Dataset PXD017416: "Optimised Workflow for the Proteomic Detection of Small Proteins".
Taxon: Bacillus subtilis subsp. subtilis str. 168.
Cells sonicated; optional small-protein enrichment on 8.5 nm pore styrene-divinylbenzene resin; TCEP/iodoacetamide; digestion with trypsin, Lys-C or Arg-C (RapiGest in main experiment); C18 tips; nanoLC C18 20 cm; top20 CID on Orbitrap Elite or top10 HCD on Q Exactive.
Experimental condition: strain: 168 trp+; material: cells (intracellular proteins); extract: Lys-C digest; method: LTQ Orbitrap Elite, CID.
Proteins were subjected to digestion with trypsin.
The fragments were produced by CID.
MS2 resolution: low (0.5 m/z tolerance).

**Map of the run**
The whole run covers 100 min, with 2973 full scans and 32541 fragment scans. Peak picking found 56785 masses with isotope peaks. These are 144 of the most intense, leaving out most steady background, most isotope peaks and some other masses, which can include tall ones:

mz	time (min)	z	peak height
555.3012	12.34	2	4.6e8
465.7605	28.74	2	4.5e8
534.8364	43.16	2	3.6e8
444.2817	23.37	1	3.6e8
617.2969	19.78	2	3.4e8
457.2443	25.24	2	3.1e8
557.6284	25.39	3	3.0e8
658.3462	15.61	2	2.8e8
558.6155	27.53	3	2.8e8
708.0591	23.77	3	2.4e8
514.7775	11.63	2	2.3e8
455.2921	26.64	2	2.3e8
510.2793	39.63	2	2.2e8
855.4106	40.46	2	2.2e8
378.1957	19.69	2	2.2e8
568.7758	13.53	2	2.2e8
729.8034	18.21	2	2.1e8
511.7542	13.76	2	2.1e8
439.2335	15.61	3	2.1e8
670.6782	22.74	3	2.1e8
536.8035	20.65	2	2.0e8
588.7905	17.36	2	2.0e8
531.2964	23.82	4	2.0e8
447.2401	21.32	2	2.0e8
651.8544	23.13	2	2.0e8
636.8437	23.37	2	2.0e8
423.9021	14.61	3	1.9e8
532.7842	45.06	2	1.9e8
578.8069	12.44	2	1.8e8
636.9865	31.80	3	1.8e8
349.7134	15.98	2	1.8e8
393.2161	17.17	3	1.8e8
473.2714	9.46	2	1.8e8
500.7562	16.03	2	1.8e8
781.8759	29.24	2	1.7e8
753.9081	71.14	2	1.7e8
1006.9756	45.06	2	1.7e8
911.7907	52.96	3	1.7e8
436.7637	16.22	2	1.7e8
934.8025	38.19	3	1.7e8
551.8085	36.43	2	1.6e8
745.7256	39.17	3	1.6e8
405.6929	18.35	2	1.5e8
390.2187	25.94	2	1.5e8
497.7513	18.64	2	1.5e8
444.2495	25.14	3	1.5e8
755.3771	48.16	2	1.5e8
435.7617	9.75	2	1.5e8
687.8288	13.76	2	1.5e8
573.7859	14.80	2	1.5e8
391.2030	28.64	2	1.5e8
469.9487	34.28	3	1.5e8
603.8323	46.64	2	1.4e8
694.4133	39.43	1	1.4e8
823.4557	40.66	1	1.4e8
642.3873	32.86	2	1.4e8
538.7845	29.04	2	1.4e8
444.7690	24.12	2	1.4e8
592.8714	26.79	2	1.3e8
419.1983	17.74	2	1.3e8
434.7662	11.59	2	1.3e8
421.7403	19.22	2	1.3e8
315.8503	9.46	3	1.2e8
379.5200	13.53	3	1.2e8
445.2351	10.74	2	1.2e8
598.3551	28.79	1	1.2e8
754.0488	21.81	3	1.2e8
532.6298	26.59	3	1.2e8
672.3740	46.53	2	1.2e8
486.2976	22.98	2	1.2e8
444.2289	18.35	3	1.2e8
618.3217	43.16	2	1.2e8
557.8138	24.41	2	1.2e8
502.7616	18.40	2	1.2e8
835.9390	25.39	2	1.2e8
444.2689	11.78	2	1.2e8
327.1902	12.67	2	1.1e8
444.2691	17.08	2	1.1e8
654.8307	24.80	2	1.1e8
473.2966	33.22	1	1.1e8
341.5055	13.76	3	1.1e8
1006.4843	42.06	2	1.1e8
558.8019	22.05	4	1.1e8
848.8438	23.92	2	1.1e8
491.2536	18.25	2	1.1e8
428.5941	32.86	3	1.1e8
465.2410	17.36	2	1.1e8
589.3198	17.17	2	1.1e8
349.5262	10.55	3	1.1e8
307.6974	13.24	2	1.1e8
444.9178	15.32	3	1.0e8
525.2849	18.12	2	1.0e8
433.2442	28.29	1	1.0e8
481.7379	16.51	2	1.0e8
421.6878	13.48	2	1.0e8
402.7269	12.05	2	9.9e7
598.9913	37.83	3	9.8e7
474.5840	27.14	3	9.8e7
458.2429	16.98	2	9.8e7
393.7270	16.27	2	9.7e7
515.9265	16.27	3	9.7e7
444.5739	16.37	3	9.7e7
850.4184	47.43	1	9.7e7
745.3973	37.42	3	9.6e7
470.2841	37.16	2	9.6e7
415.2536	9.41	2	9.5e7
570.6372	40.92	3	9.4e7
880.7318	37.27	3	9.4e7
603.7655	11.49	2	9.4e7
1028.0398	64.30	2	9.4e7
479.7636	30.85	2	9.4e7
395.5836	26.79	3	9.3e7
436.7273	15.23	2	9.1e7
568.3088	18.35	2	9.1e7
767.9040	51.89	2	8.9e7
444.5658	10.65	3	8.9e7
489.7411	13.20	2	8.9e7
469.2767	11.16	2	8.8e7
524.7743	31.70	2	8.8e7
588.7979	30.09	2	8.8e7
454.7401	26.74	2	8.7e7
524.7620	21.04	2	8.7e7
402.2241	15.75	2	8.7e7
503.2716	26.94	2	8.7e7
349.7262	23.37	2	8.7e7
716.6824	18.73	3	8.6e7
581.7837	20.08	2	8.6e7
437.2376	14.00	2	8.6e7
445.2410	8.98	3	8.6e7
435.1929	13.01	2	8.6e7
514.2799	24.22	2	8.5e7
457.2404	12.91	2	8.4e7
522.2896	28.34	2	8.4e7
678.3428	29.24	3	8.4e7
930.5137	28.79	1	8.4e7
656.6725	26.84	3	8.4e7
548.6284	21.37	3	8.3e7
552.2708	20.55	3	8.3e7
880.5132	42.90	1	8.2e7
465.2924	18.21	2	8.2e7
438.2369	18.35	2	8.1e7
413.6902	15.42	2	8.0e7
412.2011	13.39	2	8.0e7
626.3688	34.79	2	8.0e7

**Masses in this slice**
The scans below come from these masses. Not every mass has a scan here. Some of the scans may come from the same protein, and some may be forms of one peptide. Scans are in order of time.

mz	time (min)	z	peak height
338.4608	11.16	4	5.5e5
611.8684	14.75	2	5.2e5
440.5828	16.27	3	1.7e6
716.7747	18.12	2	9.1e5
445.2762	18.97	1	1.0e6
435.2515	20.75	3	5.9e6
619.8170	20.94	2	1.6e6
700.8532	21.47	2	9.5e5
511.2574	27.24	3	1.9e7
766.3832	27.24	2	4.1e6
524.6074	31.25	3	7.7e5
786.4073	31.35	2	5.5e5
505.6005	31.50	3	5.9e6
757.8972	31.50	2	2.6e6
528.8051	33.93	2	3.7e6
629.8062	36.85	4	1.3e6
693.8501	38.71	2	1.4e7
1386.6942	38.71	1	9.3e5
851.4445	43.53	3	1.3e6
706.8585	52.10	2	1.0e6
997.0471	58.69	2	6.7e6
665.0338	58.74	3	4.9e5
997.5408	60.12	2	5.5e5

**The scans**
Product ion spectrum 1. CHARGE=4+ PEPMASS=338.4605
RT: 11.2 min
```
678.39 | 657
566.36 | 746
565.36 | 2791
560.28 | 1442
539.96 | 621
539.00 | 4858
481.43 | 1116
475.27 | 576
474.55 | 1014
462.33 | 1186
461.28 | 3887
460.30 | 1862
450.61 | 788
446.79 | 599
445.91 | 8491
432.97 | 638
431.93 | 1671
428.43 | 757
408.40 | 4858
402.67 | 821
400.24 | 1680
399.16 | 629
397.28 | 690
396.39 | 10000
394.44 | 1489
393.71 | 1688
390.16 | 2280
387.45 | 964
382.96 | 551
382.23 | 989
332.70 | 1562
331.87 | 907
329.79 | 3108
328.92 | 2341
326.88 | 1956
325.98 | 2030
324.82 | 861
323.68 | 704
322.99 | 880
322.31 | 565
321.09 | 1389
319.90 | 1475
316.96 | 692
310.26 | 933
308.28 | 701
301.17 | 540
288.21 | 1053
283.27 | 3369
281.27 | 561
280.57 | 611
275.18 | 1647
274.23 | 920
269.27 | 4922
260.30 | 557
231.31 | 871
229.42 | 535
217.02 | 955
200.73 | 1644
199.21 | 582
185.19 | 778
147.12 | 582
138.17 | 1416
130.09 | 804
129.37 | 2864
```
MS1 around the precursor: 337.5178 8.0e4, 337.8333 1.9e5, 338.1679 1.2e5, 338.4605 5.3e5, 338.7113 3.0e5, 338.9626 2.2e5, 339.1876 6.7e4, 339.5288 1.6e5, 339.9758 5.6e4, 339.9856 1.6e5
Marked peaks:
147.12  y1 +K
275.18  y2 +K
138.17  y2^2+
390.16  y3 +D
461.28  y4 +A
231.31  y4^2+
560.28  y5 +V
393.71  y7^2+ +IL
565.36  b5
283.27  b5^2+
678.39  b6 +I
396.39  b7^2+ +L
445.91  b8^2+ +V
481.43  b9^2+ +A
539.00  b10^2+ +D
130.09  y1-NH3
400.24  a4
566.36  b5 13C
Leading candidate: IRASHILVADKK
ID confidence: 99%
Source protein: Foldase protein PrsA (prsA, P24327)

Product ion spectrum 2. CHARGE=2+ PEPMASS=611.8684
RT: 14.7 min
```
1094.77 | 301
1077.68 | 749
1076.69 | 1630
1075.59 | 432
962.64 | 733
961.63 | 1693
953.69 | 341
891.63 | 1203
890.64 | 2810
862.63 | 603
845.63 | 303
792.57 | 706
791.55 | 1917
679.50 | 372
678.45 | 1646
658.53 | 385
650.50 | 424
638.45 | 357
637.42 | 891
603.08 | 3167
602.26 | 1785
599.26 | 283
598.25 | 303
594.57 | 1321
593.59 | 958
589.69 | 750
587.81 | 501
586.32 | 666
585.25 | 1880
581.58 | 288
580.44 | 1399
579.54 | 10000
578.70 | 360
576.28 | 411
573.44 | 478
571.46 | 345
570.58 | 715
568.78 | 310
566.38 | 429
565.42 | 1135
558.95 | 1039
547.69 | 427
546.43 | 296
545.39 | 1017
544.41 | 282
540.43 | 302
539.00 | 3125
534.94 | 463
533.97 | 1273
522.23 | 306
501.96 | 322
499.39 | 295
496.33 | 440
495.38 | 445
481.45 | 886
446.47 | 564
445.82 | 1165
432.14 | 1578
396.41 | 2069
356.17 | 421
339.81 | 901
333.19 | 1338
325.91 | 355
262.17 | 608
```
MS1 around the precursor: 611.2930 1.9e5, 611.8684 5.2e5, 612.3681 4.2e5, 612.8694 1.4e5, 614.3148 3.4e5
Compared with scan 1, the neutral mass is about 128.09 Da lighter. The peaks in common include scan 1's b5, b6, b7^2+, b8^2+, b9^2+ and b10^2+. Shifted by that mass: scan 1's y3 to 262.17 (y2 here), y4 to 333.19 (y3 here).
Marked peaks:
262.17  y2 +DK
333.19  y3 +A
545.39  y5 +LV
658.53  y6 +I
953.69  y9 +ASH
565.42  b5
678.45  b6 +I
339.81  b6^2+
791.55  b7 +L
396.41  b7^2+
890.64  b8 +V
445.82  b8^2+
961.63  b9 +A
481.45  b9^2+
1076.69  b10 +D
539.00  b10^2+
650.50  a6
862.63  a8
603.08  p-H2O^2+
546.43  y5 13C
566.38  b5 13C
679.50  b6 13C
792.57  b7 13C
891.63  b8 13C
962.64  b9 13C
1077.68  b10 13C
Leading candidate: IRASHILVADK
ID confidence: 99%
Source protein: Foldase protein PrsA (prsA, P24327)

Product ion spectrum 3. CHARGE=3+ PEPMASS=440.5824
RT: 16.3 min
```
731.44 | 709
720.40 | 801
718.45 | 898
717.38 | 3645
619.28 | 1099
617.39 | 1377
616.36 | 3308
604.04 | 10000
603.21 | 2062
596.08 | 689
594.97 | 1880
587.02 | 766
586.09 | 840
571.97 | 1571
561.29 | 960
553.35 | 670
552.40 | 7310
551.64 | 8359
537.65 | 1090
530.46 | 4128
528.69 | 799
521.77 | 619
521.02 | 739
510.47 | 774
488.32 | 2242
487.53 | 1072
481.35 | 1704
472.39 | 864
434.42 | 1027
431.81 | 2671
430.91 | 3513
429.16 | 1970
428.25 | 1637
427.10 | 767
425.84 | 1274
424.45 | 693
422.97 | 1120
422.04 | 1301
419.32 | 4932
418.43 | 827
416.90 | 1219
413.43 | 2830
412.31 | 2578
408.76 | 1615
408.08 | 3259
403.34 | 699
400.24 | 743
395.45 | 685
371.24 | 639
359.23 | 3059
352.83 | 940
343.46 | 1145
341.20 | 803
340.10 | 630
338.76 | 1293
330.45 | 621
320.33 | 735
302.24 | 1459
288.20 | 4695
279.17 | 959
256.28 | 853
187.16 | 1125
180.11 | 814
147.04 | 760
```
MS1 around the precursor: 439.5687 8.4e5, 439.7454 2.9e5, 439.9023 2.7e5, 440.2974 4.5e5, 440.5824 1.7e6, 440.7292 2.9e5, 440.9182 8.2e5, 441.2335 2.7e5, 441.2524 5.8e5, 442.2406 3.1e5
Marked peaks:
147.04  y1 +K
359.23  y3 +IV
180.11  y3^2+
488.32  y4 +E
616.36  y5 +Q
717.38  y6 +T
408.76  y7^2+ +V
530.46  y9^2+ +RS
604.04  y10^2+ +M[Oxidation]
603.21  b5
302.24  b5^2+
352.83  b6^2+ +T
416.90  b7^2+ +Q
481.35  b8^2+ +E
341.20  y3-H2O
472.39  b8-H2O^2+
617.39  y5 13C
718.45  y6 13C
Leading candidate: IM[Oxidation]RSVTQEIVK
ID confidence: 99%
Source protein: Malate dehydrogenase (mdh, P49814)

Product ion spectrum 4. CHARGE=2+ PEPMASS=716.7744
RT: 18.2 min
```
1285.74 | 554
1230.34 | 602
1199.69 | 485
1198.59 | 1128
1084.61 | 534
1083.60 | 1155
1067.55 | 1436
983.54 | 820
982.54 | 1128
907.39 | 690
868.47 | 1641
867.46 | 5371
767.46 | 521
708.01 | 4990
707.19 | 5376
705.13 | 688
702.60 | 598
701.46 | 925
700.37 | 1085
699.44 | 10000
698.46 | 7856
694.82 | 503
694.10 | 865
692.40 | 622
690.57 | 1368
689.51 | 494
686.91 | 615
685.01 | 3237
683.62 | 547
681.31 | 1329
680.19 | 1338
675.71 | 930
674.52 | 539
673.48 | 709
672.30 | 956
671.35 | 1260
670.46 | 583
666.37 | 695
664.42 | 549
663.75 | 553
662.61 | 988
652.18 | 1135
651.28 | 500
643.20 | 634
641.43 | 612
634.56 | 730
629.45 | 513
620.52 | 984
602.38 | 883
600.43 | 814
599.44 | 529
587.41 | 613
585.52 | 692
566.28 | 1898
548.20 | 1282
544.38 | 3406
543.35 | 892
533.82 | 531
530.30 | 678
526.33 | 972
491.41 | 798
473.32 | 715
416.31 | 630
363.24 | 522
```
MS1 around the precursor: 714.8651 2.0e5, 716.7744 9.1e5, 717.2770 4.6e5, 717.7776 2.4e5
Marked peaks:
363.24  y3 +SEK
526.33  y4 +Y
641.43  y5 +D
867.46  y7 +PE
982.54  y8 +D
1083.60  y9 +T
1198.59  y10 +D
1285.74  y11 +S
566.28  b5
907.39  b8 +PED
548.20  b5-H2O
868.47  y7 13C
983.54  y8 13C
1084.61  y9 13C
1199.69  y10 13C
Leading candidate: M[Oxidation]SDTDPEDYSEK
ID confidence: 99%
Source protein: Uncharacterized lipoprotein YcdA (ycdA, O34538)

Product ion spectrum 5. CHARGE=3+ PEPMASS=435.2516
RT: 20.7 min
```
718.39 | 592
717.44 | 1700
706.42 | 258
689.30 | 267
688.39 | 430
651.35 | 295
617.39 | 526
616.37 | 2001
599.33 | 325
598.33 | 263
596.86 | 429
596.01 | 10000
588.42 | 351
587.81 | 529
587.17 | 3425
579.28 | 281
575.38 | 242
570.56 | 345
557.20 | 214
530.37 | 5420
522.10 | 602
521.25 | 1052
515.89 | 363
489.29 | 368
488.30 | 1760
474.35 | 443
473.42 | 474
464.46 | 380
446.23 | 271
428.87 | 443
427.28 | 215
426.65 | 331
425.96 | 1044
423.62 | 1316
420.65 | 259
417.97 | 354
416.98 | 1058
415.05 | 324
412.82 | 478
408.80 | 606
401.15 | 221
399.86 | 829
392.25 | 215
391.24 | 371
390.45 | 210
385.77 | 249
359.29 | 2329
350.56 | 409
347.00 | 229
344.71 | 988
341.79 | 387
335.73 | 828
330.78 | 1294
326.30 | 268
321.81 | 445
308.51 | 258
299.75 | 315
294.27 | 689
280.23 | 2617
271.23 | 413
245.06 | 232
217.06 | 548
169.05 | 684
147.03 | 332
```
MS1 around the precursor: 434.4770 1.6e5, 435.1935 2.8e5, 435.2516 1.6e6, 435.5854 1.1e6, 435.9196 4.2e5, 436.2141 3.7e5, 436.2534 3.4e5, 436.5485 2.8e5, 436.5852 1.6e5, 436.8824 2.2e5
Against scan 3, this peptide measures about 15.99 Da lighter. The peaks in common include scan 3's y3, y5, y6 and y9^2+. Moved by the same mass, divided by the ion's charge: that scan's b6^2+ to 344.71, y10^2+ to 596.01.
Marked peaks:
359.29  y3 +IVK
616.37  y5 +QE
717.44  y6 +T
530.37  y9^2+ +RSV
596.01  y10^2+ +M
688.39  b6
344.71  b6^2+
335.73  b6-H2O^2+
399.86  b7-H2O^2+ or y7-H2O^2+
488.30  y4 or b4
617.39  y5 13C
718.39  y6 13C
Leading candidate: IMRSVTQEIVK
ID confidence: 99%
Source protein: Malate dehydrogenase (mdh, P49814)

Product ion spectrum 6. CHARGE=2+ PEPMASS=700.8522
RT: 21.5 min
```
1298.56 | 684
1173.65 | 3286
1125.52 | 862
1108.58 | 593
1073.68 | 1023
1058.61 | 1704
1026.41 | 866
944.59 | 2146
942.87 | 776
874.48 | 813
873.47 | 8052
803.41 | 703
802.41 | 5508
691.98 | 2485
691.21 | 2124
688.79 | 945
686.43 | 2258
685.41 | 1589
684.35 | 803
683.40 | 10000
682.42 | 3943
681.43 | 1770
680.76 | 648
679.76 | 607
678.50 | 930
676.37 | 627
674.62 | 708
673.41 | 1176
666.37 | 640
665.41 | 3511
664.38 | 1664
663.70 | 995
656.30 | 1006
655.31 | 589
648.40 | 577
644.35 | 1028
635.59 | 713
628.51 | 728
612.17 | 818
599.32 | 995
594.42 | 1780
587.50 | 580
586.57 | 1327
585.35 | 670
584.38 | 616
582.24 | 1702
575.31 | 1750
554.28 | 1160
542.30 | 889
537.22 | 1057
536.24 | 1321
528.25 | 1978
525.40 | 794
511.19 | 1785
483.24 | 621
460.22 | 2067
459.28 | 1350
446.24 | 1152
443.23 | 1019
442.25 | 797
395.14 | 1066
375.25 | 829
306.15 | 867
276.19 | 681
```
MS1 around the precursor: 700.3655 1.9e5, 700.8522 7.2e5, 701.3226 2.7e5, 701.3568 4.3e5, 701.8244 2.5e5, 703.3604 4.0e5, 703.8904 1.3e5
Marked peaks:
276.19  y2 +Q[Deamidated]K
375.25  y3 +V
446.24  y4 +A
575.31  y5 +E
802.41  y7 +VQ
873.47  y8 +A
944.59  y9 +A
1058.61  y10 +N
1173.65  y11 +D
644.35  y12^2+ +N
528.25  b5
599.32  b6 +A
1026.41  b10
1125.52  b11 +V
511.19  b5-NH3
582.24  b6-NH3
1108.58  b11-NH3
691.98  p-H2O^2+
803.41  y7 13C
874.48  y8 13C
Leading candidate: LNDNAAVQEAVQ[Deamidated]K
ID confidence: 99%
Source protein: Foldase protein PrsA (prsA, P24327)

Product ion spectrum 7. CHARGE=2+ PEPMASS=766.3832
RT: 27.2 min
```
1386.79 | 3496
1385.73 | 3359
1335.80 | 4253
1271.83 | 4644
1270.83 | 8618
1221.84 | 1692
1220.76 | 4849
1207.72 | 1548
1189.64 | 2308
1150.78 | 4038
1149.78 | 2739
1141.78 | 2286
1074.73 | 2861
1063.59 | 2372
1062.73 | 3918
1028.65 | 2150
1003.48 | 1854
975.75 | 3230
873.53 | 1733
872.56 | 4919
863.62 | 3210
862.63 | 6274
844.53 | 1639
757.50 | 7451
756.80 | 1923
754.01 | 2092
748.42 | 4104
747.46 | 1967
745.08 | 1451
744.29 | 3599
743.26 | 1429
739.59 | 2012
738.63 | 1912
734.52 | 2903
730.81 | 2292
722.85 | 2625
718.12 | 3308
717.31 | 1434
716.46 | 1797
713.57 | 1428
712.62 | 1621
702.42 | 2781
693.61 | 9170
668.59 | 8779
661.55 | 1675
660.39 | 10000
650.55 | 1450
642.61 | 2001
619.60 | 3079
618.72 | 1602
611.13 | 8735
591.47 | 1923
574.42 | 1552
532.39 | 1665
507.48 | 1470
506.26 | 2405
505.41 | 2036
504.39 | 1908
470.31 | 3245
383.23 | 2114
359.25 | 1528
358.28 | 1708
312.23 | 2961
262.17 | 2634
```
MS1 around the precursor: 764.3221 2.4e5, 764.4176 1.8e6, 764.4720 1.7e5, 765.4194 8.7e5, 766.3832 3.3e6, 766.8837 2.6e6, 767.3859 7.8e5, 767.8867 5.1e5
Marked peaks:
262.17  y2 +DK
504.39  y4 +IE
660.39  y5 +R
862.63  y7 +SD
975.75  y8 +L
1062.73  y9 +S
1149.78  y10 +S
1220.76  y11 +A
611.13  y11^2+
1335.80  y12 +D
668.59  y12^2+
718.12  y13^2+ +V
312.23  b3 +PVD
383.23  b4 +A
470.31  b5 +S
872.56  b9
1028.65  b10 +R
1141.78  b11 +I
1270.83  b12 +E
1385.73  b13 +D
693.61  b13^2+
739.59  b8-H2O
844.53  y7-H2O or a9
661.55  y5 13C
863.62  y7 13C
873.53  b9 13C
1063.59  y9 13C
1221.84  y11 13C
1271.83  b12 13C
1386.79  b13 13C
Leading candidate: PVDASSLSDRIEDK
ID confidence: 99%
Source protein: Uncharacterized lipoprotein YcdA (ycdA, O34538)

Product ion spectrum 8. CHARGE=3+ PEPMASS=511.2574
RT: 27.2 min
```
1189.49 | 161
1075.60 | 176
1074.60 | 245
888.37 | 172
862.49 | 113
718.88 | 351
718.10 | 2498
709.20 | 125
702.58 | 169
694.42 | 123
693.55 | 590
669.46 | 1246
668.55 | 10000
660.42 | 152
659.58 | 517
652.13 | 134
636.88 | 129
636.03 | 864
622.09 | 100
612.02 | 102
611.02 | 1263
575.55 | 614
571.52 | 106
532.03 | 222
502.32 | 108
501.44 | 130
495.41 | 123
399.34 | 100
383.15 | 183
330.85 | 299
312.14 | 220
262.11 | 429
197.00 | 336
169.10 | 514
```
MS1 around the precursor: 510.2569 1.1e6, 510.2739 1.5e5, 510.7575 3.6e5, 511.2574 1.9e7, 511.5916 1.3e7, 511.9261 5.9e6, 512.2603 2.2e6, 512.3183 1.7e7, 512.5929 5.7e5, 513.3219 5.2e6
Same neutral mass as scan 7, at another charge and at about the same time. Recurring here: scan 7's b3, b4, b13^2+, y2, y7, y11^2+, y12^2+ and y13^2+.
Marked peaks:
262.11  y2 +DK
330.85  y5^2+ +RIE
862.49  y7 +SD
532.03  y9^2+ +SL
575.55  y10^2+ +S
611.02  y11^2+ +A
668.55  y12^2+ +D
718.10  y13^2+ +V
197.00  b2 +PV
312.14  b3 +D
383.15  b4 +A
636.03  b12^2+
693.55  b13^2+ +D
169.10  a2
Leading candidate: PVDASSLSDRIEDK
ID confidence: 99%
Source protein: Uncharacterized lipoprotein YcdA (ycdA, O34538)

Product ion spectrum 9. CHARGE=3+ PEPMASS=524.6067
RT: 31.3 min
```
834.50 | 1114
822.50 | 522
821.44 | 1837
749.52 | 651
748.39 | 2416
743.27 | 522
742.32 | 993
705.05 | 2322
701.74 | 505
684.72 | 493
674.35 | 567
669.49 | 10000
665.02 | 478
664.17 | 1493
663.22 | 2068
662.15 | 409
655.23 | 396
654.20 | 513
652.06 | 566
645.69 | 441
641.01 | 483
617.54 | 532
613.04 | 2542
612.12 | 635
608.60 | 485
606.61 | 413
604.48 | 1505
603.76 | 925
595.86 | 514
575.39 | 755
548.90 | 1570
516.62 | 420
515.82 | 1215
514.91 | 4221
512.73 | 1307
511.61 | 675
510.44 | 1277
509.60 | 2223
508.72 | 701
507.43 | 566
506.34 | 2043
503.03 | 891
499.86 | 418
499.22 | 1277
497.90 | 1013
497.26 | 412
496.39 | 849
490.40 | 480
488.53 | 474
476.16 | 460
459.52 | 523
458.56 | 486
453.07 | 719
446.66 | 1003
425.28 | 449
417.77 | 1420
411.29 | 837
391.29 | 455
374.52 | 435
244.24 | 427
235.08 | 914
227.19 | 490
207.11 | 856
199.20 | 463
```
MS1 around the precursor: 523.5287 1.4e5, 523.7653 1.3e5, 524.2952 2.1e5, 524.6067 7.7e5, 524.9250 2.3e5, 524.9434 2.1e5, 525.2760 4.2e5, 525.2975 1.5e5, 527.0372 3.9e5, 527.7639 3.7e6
Marked peaks: none made
Leading candidate: unknown

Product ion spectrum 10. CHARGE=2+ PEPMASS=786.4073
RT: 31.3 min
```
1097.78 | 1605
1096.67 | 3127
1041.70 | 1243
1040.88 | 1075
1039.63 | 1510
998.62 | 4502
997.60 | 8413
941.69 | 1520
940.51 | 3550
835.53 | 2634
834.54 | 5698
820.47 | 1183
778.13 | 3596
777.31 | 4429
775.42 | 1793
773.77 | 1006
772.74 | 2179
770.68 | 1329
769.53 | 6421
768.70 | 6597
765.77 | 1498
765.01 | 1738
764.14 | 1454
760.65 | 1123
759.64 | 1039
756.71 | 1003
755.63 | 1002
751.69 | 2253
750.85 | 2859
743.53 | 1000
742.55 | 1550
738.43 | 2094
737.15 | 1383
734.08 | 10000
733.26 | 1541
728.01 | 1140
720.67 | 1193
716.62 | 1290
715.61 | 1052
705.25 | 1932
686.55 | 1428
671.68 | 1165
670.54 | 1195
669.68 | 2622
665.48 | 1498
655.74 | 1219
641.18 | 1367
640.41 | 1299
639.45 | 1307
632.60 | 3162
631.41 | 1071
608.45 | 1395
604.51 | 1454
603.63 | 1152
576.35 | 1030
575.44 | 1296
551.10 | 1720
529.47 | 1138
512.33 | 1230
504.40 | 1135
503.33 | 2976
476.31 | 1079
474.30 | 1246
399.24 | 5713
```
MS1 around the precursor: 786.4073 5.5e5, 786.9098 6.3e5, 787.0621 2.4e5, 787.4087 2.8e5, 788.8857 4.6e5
Marked peaks:
608.45  y4
834.54  y6 +PE
997.60  y7 +Y
1096.67  y8 +V
669.68  y10^2+ +LQ
476.31  b4
575.44  b5 +V
738.43  b6 +Y
777.31  p-H2O^2+
998.62  y7 13C
1097.78  y8 13C
Leading candidate: YALQVYPEE[Carbamidomethyl]FKK
ID confidence: 40%
Other candidates: YALQVYPE[Carbamidomethyl]EFKK (25%); YALQVYPEEFK[Carbamidomethyl]K (5%); anything else (30%)
Too few site-determining ions to place the modification firmly.
Source protein: Uncharacterized lipoprotein YcdA (ycdA, O34538), if the peptide is right

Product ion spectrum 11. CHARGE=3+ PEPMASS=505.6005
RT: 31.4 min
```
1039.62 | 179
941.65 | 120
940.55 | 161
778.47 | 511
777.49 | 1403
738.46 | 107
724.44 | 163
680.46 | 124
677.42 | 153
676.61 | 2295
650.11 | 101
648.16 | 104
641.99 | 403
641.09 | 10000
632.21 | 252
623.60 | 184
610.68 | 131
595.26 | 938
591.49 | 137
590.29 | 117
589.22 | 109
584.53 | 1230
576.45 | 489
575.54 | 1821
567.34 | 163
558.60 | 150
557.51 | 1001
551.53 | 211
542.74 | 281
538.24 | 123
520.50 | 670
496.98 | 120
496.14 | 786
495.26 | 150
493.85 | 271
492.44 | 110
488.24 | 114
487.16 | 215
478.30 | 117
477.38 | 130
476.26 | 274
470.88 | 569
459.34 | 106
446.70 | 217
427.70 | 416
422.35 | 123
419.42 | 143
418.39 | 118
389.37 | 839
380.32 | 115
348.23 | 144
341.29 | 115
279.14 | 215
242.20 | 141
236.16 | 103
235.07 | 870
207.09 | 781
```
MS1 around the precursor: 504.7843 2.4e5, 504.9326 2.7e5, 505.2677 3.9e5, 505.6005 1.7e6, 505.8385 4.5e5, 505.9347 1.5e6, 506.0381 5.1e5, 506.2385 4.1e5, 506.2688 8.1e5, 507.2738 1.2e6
Marked peaks:
551.53  y4
777.49  y6 +PE
389.37  y6^2+
470.88  y7^2+ +Y
520.50  y8^2+ +V
584.53  y9^2+ +Q
641.09  y10^2+ +L
427.70  y10^3+
676.61  y11^2+ +A
235.07  b2 +YA
476.26  b4 +LQ
557.51  b5-H2O
207.09  a2
575.54  b5 or y9-H2O^2+
558.60  b5-H2O 13C
778.47  y6 13C
Leading candidate: YALQVYPEEFKK
ID confidence: 99%
Source protein: Uncharacterized lipoprotein YcdA (ycdA, O34538)

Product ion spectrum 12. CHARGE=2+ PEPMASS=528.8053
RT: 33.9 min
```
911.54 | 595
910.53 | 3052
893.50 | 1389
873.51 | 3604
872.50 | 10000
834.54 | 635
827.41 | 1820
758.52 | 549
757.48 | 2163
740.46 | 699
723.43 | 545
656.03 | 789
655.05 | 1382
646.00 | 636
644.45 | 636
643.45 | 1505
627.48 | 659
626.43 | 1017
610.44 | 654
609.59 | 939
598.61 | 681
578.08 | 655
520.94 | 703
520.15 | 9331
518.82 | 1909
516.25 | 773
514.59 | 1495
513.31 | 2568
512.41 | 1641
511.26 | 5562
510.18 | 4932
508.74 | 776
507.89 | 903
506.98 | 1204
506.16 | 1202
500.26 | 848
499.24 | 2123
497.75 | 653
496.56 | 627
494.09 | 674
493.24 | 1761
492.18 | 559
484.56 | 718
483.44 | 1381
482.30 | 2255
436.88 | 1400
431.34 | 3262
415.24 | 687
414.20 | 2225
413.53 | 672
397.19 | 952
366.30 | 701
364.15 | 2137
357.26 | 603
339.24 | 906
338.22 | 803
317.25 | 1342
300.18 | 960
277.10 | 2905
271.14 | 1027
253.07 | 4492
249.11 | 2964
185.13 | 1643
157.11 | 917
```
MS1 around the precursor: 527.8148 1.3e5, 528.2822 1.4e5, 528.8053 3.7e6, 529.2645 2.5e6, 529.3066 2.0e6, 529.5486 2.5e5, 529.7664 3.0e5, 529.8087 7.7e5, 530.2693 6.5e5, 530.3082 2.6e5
Marked peaks:
317.25  y3 +GIK
431.34  y4 +N
643.45  y6 +IV
757.48  y7 +N
872.50  y8 +D
436.88  y8^2+
493.24  y9^2+ +L
185.13  b2 +AL
300.18  b3 +D
414.20  b4 +N
910.53  b9
513.31  y5-NH3
397.19  b4-NH3
723.43  b7-NH3
893.50  b9-NH3
157.11  a2
626.43  b6 or y6-NH3
520.15  p-H2O^2+
415.24  b4 13C
644.45  y6 13C
758.52  y7 13C
873.51  y8 13C
911.54  b9 13C
Leading candidate: ALDNIVNGIK
ID confidence: 99%
Source protein: Uncharacterized lipoprotein YcdA (ycdA, O34538)

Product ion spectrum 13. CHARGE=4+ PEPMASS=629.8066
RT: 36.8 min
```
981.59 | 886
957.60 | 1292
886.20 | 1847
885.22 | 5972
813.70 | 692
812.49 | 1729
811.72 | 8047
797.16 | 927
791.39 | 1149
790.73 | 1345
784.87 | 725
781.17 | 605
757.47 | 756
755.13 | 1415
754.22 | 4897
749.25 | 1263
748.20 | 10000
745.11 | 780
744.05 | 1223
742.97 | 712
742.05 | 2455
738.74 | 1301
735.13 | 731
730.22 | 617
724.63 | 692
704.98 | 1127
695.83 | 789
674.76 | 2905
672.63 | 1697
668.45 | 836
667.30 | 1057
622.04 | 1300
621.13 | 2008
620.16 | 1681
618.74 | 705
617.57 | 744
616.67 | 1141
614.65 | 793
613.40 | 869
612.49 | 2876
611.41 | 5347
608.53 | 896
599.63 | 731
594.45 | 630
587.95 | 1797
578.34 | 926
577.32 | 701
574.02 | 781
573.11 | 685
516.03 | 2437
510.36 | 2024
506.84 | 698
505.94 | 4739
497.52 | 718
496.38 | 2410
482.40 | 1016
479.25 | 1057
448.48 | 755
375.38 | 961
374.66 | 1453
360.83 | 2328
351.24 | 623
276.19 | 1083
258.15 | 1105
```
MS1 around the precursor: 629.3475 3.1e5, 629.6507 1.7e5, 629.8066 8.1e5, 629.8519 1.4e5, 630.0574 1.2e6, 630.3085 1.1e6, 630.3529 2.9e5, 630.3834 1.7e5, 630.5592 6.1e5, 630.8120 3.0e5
Marked peaks: none made
Leading candidate: no confident match

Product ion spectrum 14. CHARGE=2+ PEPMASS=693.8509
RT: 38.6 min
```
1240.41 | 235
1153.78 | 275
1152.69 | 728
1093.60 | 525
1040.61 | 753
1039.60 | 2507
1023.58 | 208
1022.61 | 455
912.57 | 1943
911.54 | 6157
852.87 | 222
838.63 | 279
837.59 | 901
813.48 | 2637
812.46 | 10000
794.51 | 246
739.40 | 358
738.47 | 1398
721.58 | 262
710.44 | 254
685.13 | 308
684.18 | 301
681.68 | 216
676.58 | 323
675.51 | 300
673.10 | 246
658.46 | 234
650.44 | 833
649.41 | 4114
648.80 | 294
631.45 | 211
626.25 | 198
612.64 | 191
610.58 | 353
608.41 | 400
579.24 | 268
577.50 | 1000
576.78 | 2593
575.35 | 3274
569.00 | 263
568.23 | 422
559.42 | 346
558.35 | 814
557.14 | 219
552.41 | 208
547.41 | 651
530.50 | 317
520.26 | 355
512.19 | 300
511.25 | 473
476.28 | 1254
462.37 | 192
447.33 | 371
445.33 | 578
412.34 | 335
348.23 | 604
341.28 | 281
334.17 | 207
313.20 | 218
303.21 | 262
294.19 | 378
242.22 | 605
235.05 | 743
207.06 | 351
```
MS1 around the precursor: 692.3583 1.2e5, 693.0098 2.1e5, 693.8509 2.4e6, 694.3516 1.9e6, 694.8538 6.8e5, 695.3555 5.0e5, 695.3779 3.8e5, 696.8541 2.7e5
Against scan 11, the neutral mass is about 128.09 Da lighter. Shared peaks include that scan's b2 and b4. Moved by the same mass, divided by the ion's charge: that scan's y6 to 649.41 (y5 here), y10^2+ to 576.78 (y9^2+ here).
Marked peaks:
294.19  y2 +FK
552.41  y4 +EE
649.41  y5 +P
812.46  y6 +Y
911.54  y7 +V
1039.60  y8 +Q
1152.69  y9 +L
576.78  y9^2+
235.05  b2 +YA
348.23  b3 +L
476.28  b4 +Q
575.35  b5 +V
738.47  b6 +Y
1093.60  b9 +PEE
631.45  y5-H2O
794.51  y6-H2O
1022.61  y8-NH3
558.35  b5-NH3
547.41  a5
710.44  a6
559.42  b5-NH3 13C
650.44  y5 13C
739.40  b6 13C
813.48  y6 13C
912.57  y7 13C
1023.58  y8-NH3 13C
1040.61  y8 13C
1153.78  y9 13C
Leading candidate: YALQVYPEEFK
ID confidence: 99%
Source protein: Uncharacterized lipoprotein YcdA (ycdA, O34538)

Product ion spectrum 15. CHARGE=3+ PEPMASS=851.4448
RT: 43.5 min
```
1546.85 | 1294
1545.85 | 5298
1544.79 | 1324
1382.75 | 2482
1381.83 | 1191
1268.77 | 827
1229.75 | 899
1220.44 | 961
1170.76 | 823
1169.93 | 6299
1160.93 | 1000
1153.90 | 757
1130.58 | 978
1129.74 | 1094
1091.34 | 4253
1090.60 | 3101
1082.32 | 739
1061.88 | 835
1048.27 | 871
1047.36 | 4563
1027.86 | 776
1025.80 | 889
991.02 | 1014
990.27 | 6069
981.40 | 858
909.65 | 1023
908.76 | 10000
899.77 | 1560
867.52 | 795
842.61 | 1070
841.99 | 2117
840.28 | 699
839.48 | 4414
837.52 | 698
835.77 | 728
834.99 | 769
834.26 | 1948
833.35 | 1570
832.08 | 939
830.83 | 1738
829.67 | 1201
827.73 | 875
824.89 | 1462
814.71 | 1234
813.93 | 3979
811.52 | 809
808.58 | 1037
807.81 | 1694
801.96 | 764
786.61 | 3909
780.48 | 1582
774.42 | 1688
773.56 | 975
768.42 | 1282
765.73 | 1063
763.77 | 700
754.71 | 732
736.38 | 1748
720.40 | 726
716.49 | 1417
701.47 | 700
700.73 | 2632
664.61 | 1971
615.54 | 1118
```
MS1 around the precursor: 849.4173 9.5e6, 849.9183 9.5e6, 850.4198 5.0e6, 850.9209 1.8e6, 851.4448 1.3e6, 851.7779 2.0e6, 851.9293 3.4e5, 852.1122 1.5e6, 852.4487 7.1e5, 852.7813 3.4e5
Marked peaks:
615.54  y6
716.49  y7 +T
829.67  y8 +I
1027.86  y10 +VV
700.73  y14^2+
736.38  y15^2+ +A
786.61  y16^2+ +T
908.76  y18^2+ +ED
990.27  y19^2+ +Y
1047.36  y20^2+ +N
1090.60  y21^2+ +S
1169.93  y23^2+ +GT
1220.44  y24^2+ +T
813.93  y24^3+
981.40  b9
1082.32  b10 +T
763.77  b15^2+
811.52  y8-H2O
834.99  y17-H2O^2+
720.40  b7-NH3
Leading candidate: ITGTSNYEDTAGSDIVVITAGIARK
ID confidence: 99%
Source protein: Malate dehydrogenase (mdh, P49814)

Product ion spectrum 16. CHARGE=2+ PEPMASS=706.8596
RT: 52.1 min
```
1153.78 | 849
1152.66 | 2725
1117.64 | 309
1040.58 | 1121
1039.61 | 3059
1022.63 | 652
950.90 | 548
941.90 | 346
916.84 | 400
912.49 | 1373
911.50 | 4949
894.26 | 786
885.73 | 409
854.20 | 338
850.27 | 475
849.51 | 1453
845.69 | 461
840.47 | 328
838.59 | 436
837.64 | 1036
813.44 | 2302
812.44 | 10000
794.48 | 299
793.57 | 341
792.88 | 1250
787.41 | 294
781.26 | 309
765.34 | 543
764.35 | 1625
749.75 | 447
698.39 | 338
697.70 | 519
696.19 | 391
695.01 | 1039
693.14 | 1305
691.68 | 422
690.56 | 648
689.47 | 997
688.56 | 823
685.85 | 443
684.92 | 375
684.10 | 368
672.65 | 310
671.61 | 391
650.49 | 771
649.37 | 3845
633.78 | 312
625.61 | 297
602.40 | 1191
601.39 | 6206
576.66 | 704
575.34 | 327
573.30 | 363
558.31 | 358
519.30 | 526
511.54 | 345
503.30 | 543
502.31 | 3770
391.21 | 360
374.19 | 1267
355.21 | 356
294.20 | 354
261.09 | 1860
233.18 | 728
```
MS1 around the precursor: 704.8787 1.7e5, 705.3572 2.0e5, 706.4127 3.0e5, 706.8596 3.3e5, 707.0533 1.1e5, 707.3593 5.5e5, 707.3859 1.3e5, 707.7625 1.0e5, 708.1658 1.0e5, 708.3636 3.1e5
Against scan 14, this peptide measures about 26.02 Da heavier. The peaks in common include scan 14's y2, y5, y6, y7, y8 and y9. Shifted by that mass: that scan's b2 to 261.09, b3 to 374.19, b4 to 502.31, b5 to 601.39, b6 to 764.35.
Marked peaks:
294.20  y2 +FK
649.37  y5 +PEE
812.44  y6 +Y
911.50  y7 +V
1039.61  y8 +Q
1152.66  y9 +L
261.09  b2 +[Delta:H(2)C(2)]-YA
374.19  b3 +L
502.31  b4 +Q
601.39  b5 +V
764.35  b6 +Y
1022.63  y8-NH3
233.18  a2
503.30  b4 13C
602.40  b5 13C
650.49  y5 13C
765.34  b6 13C
813.44  y6 13C
912.49  y7 13C
1040.58  y8 13C
1153.78  y9 13C
Leading candidate: [Delta:H(2)C(2)]-YALQVYPEEFK
ID confidence: 90%
Source protein: Uncharacterized lipoprotein YcdA (ycdA, O34538)

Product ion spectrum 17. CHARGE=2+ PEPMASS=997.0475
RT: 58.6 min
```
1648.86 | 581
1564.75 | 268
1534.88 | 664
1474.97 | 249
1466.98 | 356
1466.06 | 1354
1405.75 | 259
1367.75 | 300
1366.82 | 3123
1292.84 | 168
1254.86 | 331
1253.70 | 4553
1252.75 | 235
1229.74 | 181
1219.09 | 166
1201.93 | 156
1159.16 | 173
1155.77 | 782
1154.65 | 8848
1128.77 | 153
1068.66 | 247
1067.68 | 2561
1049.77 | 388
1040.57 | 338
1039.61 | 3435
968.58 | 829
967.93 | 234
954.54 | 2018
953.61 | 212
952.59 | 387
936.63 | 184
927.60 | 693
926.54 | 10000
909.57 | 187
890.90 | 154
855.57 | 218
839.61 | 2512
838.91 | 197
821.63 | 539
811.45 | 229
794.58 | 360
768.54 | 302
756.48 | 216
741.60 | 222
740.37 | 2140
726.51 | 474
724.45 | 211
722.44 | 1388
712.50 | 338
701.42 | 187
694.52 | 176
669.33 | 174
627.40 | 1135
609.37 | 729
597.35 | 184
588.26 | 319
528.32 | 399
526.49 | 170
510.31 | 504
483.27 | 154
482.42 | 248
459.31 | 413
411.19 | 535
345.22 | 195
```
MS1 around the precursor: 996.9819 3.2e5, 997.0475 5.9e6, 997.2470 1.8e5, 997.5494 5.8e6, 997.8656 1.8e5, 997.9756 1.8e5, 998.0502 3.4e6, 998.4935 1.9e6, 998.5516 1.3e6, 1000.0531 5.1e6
Marked peaks:
345.22  y3 +PTK
459.31  y4 +N
588.26  y5 +E
701.42  y6 +L
926.54  y8 +PQ
1039.61  y9 +I
1154.65  y10 +D
1253.70  y11 +V
1366.82  y12 +L
1466.06  y13 +V
528.32  b5
627.40  b6 +V
740.37  b7 +L
839.61  b8 +V
954.54  b9 +D
1067.68  b10 +I
1292.84  b12 +PQ
1405.75  b13 +L
1534.88  b14 +E
1648.86  b15 +N
724.45  y13-H2O^2+
411.19  b4-H2O
510.31  b5-H2O
609.37  b6-H2O
722.44  b7-H2O
821.63  b8-H2O
1049.77  b10-H2O
712.50  a7
927.60  y8 13C
1040.57  y9 13C
1068.66  b10 13C
1155.77  y10 13C
1254.86  y11 13C
1367.75  y12 13C
1466.98  y13 13C
Leading candidate: ELADVVLVDIPQLENPTK
ID confidence: 99%
Source protein: Malate dehydrogenase (mdh, P49814)

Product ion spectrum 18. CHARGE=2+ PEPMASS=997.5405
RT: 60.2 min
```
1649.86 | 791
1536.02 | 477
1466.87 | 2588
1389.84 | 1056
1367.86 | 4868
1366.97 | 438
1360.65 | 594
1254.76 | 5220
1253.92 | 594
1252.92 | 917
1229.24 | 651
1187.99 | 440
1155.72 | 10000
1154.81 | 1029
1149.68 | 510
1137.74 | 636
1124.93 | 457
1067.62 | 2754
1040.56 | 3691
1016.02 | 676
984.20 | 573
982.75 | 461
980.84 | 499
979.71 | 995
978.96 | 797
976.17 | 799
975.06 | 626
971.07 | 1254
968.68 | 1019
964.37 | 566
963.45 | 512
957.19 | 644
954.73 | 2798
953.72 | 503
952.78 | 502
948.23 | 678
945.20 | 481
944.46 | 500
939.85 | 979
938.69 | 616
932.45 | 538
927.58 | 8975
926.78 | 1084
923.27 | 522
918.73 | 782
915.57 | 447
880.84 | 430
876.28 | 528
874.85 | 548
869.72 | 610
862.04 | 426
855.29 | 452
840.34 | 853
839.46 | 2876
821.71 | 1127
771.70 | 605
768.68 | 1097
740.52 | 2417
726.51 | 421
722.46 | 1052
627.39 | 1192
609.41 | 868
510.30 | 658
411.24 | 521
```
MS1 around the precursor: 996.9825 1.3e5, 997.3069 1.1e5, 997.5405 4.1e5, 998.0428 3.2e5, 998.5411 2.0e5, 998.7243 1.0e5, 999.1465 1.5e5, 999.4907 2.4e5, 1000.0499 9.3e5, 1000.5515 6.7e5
Against scan 17, this peptide measures about 0.99 Da heavier. Shared peaks include scan 17's b6, b7, b8, b9 and b10.
Marked peaks:
927.58  y8
1040.56  y9 +I
1155.72  y10 +D
1254.76  y11 +V
1367.86  y12 +L
1466.87  y13 +V
627.39  b6
740.52  b7 +L
839.46  b8 +V
954.73  b9 +D
1067.62  b10 +I
1536.02  b14
1649.86  b15 +N
1137.74  y10-H2O
411.24  b4-H2O
510.30  b5-H2O
609.41  b6-H2O
722.46  b7-H2O
821.71  b8-H2O
1389.84  b13-NH3
840.34  b8 13C
Leading candidate: ELADVVLVDIPQ[Deamidated]LENPTK
ID confidence: 80%
Other candidates: ELADVVLVDIPQLEN[Deamidated]PTK (15%)
Too few site-determining ions to place the modification firmly.
Source protein: Malate dehydrogenase (mdh, P49814)

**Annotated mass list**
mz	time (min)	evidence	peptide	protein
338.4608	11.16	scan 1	IRASHILVADKK	prsA
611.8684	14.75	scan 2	IRASHILVADK	prsA
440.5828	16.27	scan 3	IM[Oxidation]RSVTQEIVK	mdh
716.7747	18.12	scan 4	M[Oxidation]SDTDPEDYSEK	ycdA
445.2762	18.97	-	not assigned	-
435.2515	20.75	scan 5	IMRSVTQEIVK	mdh
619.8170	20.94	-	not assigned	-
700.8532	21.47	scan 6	LNDNAAVQEAVQ[Deamidated]K	prsA
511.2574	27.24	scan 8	PVDASSLSDRIEDK	ycdA
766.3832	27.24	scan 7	PVDASSLSDRIEDK	ycdA
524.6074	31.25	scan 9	not assigned	-
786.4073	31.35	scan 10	YALQVYPEE[Carbamidomethyl]FKK (only a guess)	ycdA, if the peptide is right
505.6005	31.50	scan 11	YALQVYPEEFKK	ycdA
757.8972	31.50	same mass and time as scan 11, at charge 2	YALQVYPEEFKK	ycdA
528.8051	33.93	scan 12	ALDNIVNGIK	ycdA
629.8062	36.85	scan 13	not assigned	-
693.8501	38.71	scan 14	YALQVYPEEFK	ycdA
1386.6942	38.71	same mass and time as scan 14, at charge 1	YALQVYPEEFK	ycdA
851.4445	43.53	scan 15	ITGTSNYEDTAGSDIVVITAGIARK	mdh
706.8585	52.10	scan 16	[Delta:H(2)C(2)]-YALQVYPEEFK	ycdA
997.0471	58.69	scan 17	ELADVVLVDIPQLENPTK	mdh
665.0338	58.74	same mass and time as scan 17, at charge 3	ELADVVLVDIPQLENPTK	mdh
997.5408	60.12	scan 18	ELADVVLVDIPQ[Deamidated]LENPTK (site uncertain)	mdh

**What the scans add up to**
- Scans 1, 2 and 6: 3 peptides of Foldase protein PrsA (prsA, P24327). These scans cover residues 137-148 and 245-257 of its 292 residues.
- Scans 3, 5, 15, 17 and 18: 3 peptides of Malate dehydrogenase (mdh, P49814). These scans cover residues 28-45, 64-88 and 103-113 of its 312 residues.
- Scans 4, 7, 8, 11, 12, 14 and 16: 5 peptides of Uncharacterized lipoprotein YcdA (ycdA, O34538). These scans cover residues 99-110, 232-241, 270-283 and 302-313 of its 354 residues. Scan 10 may belong here too.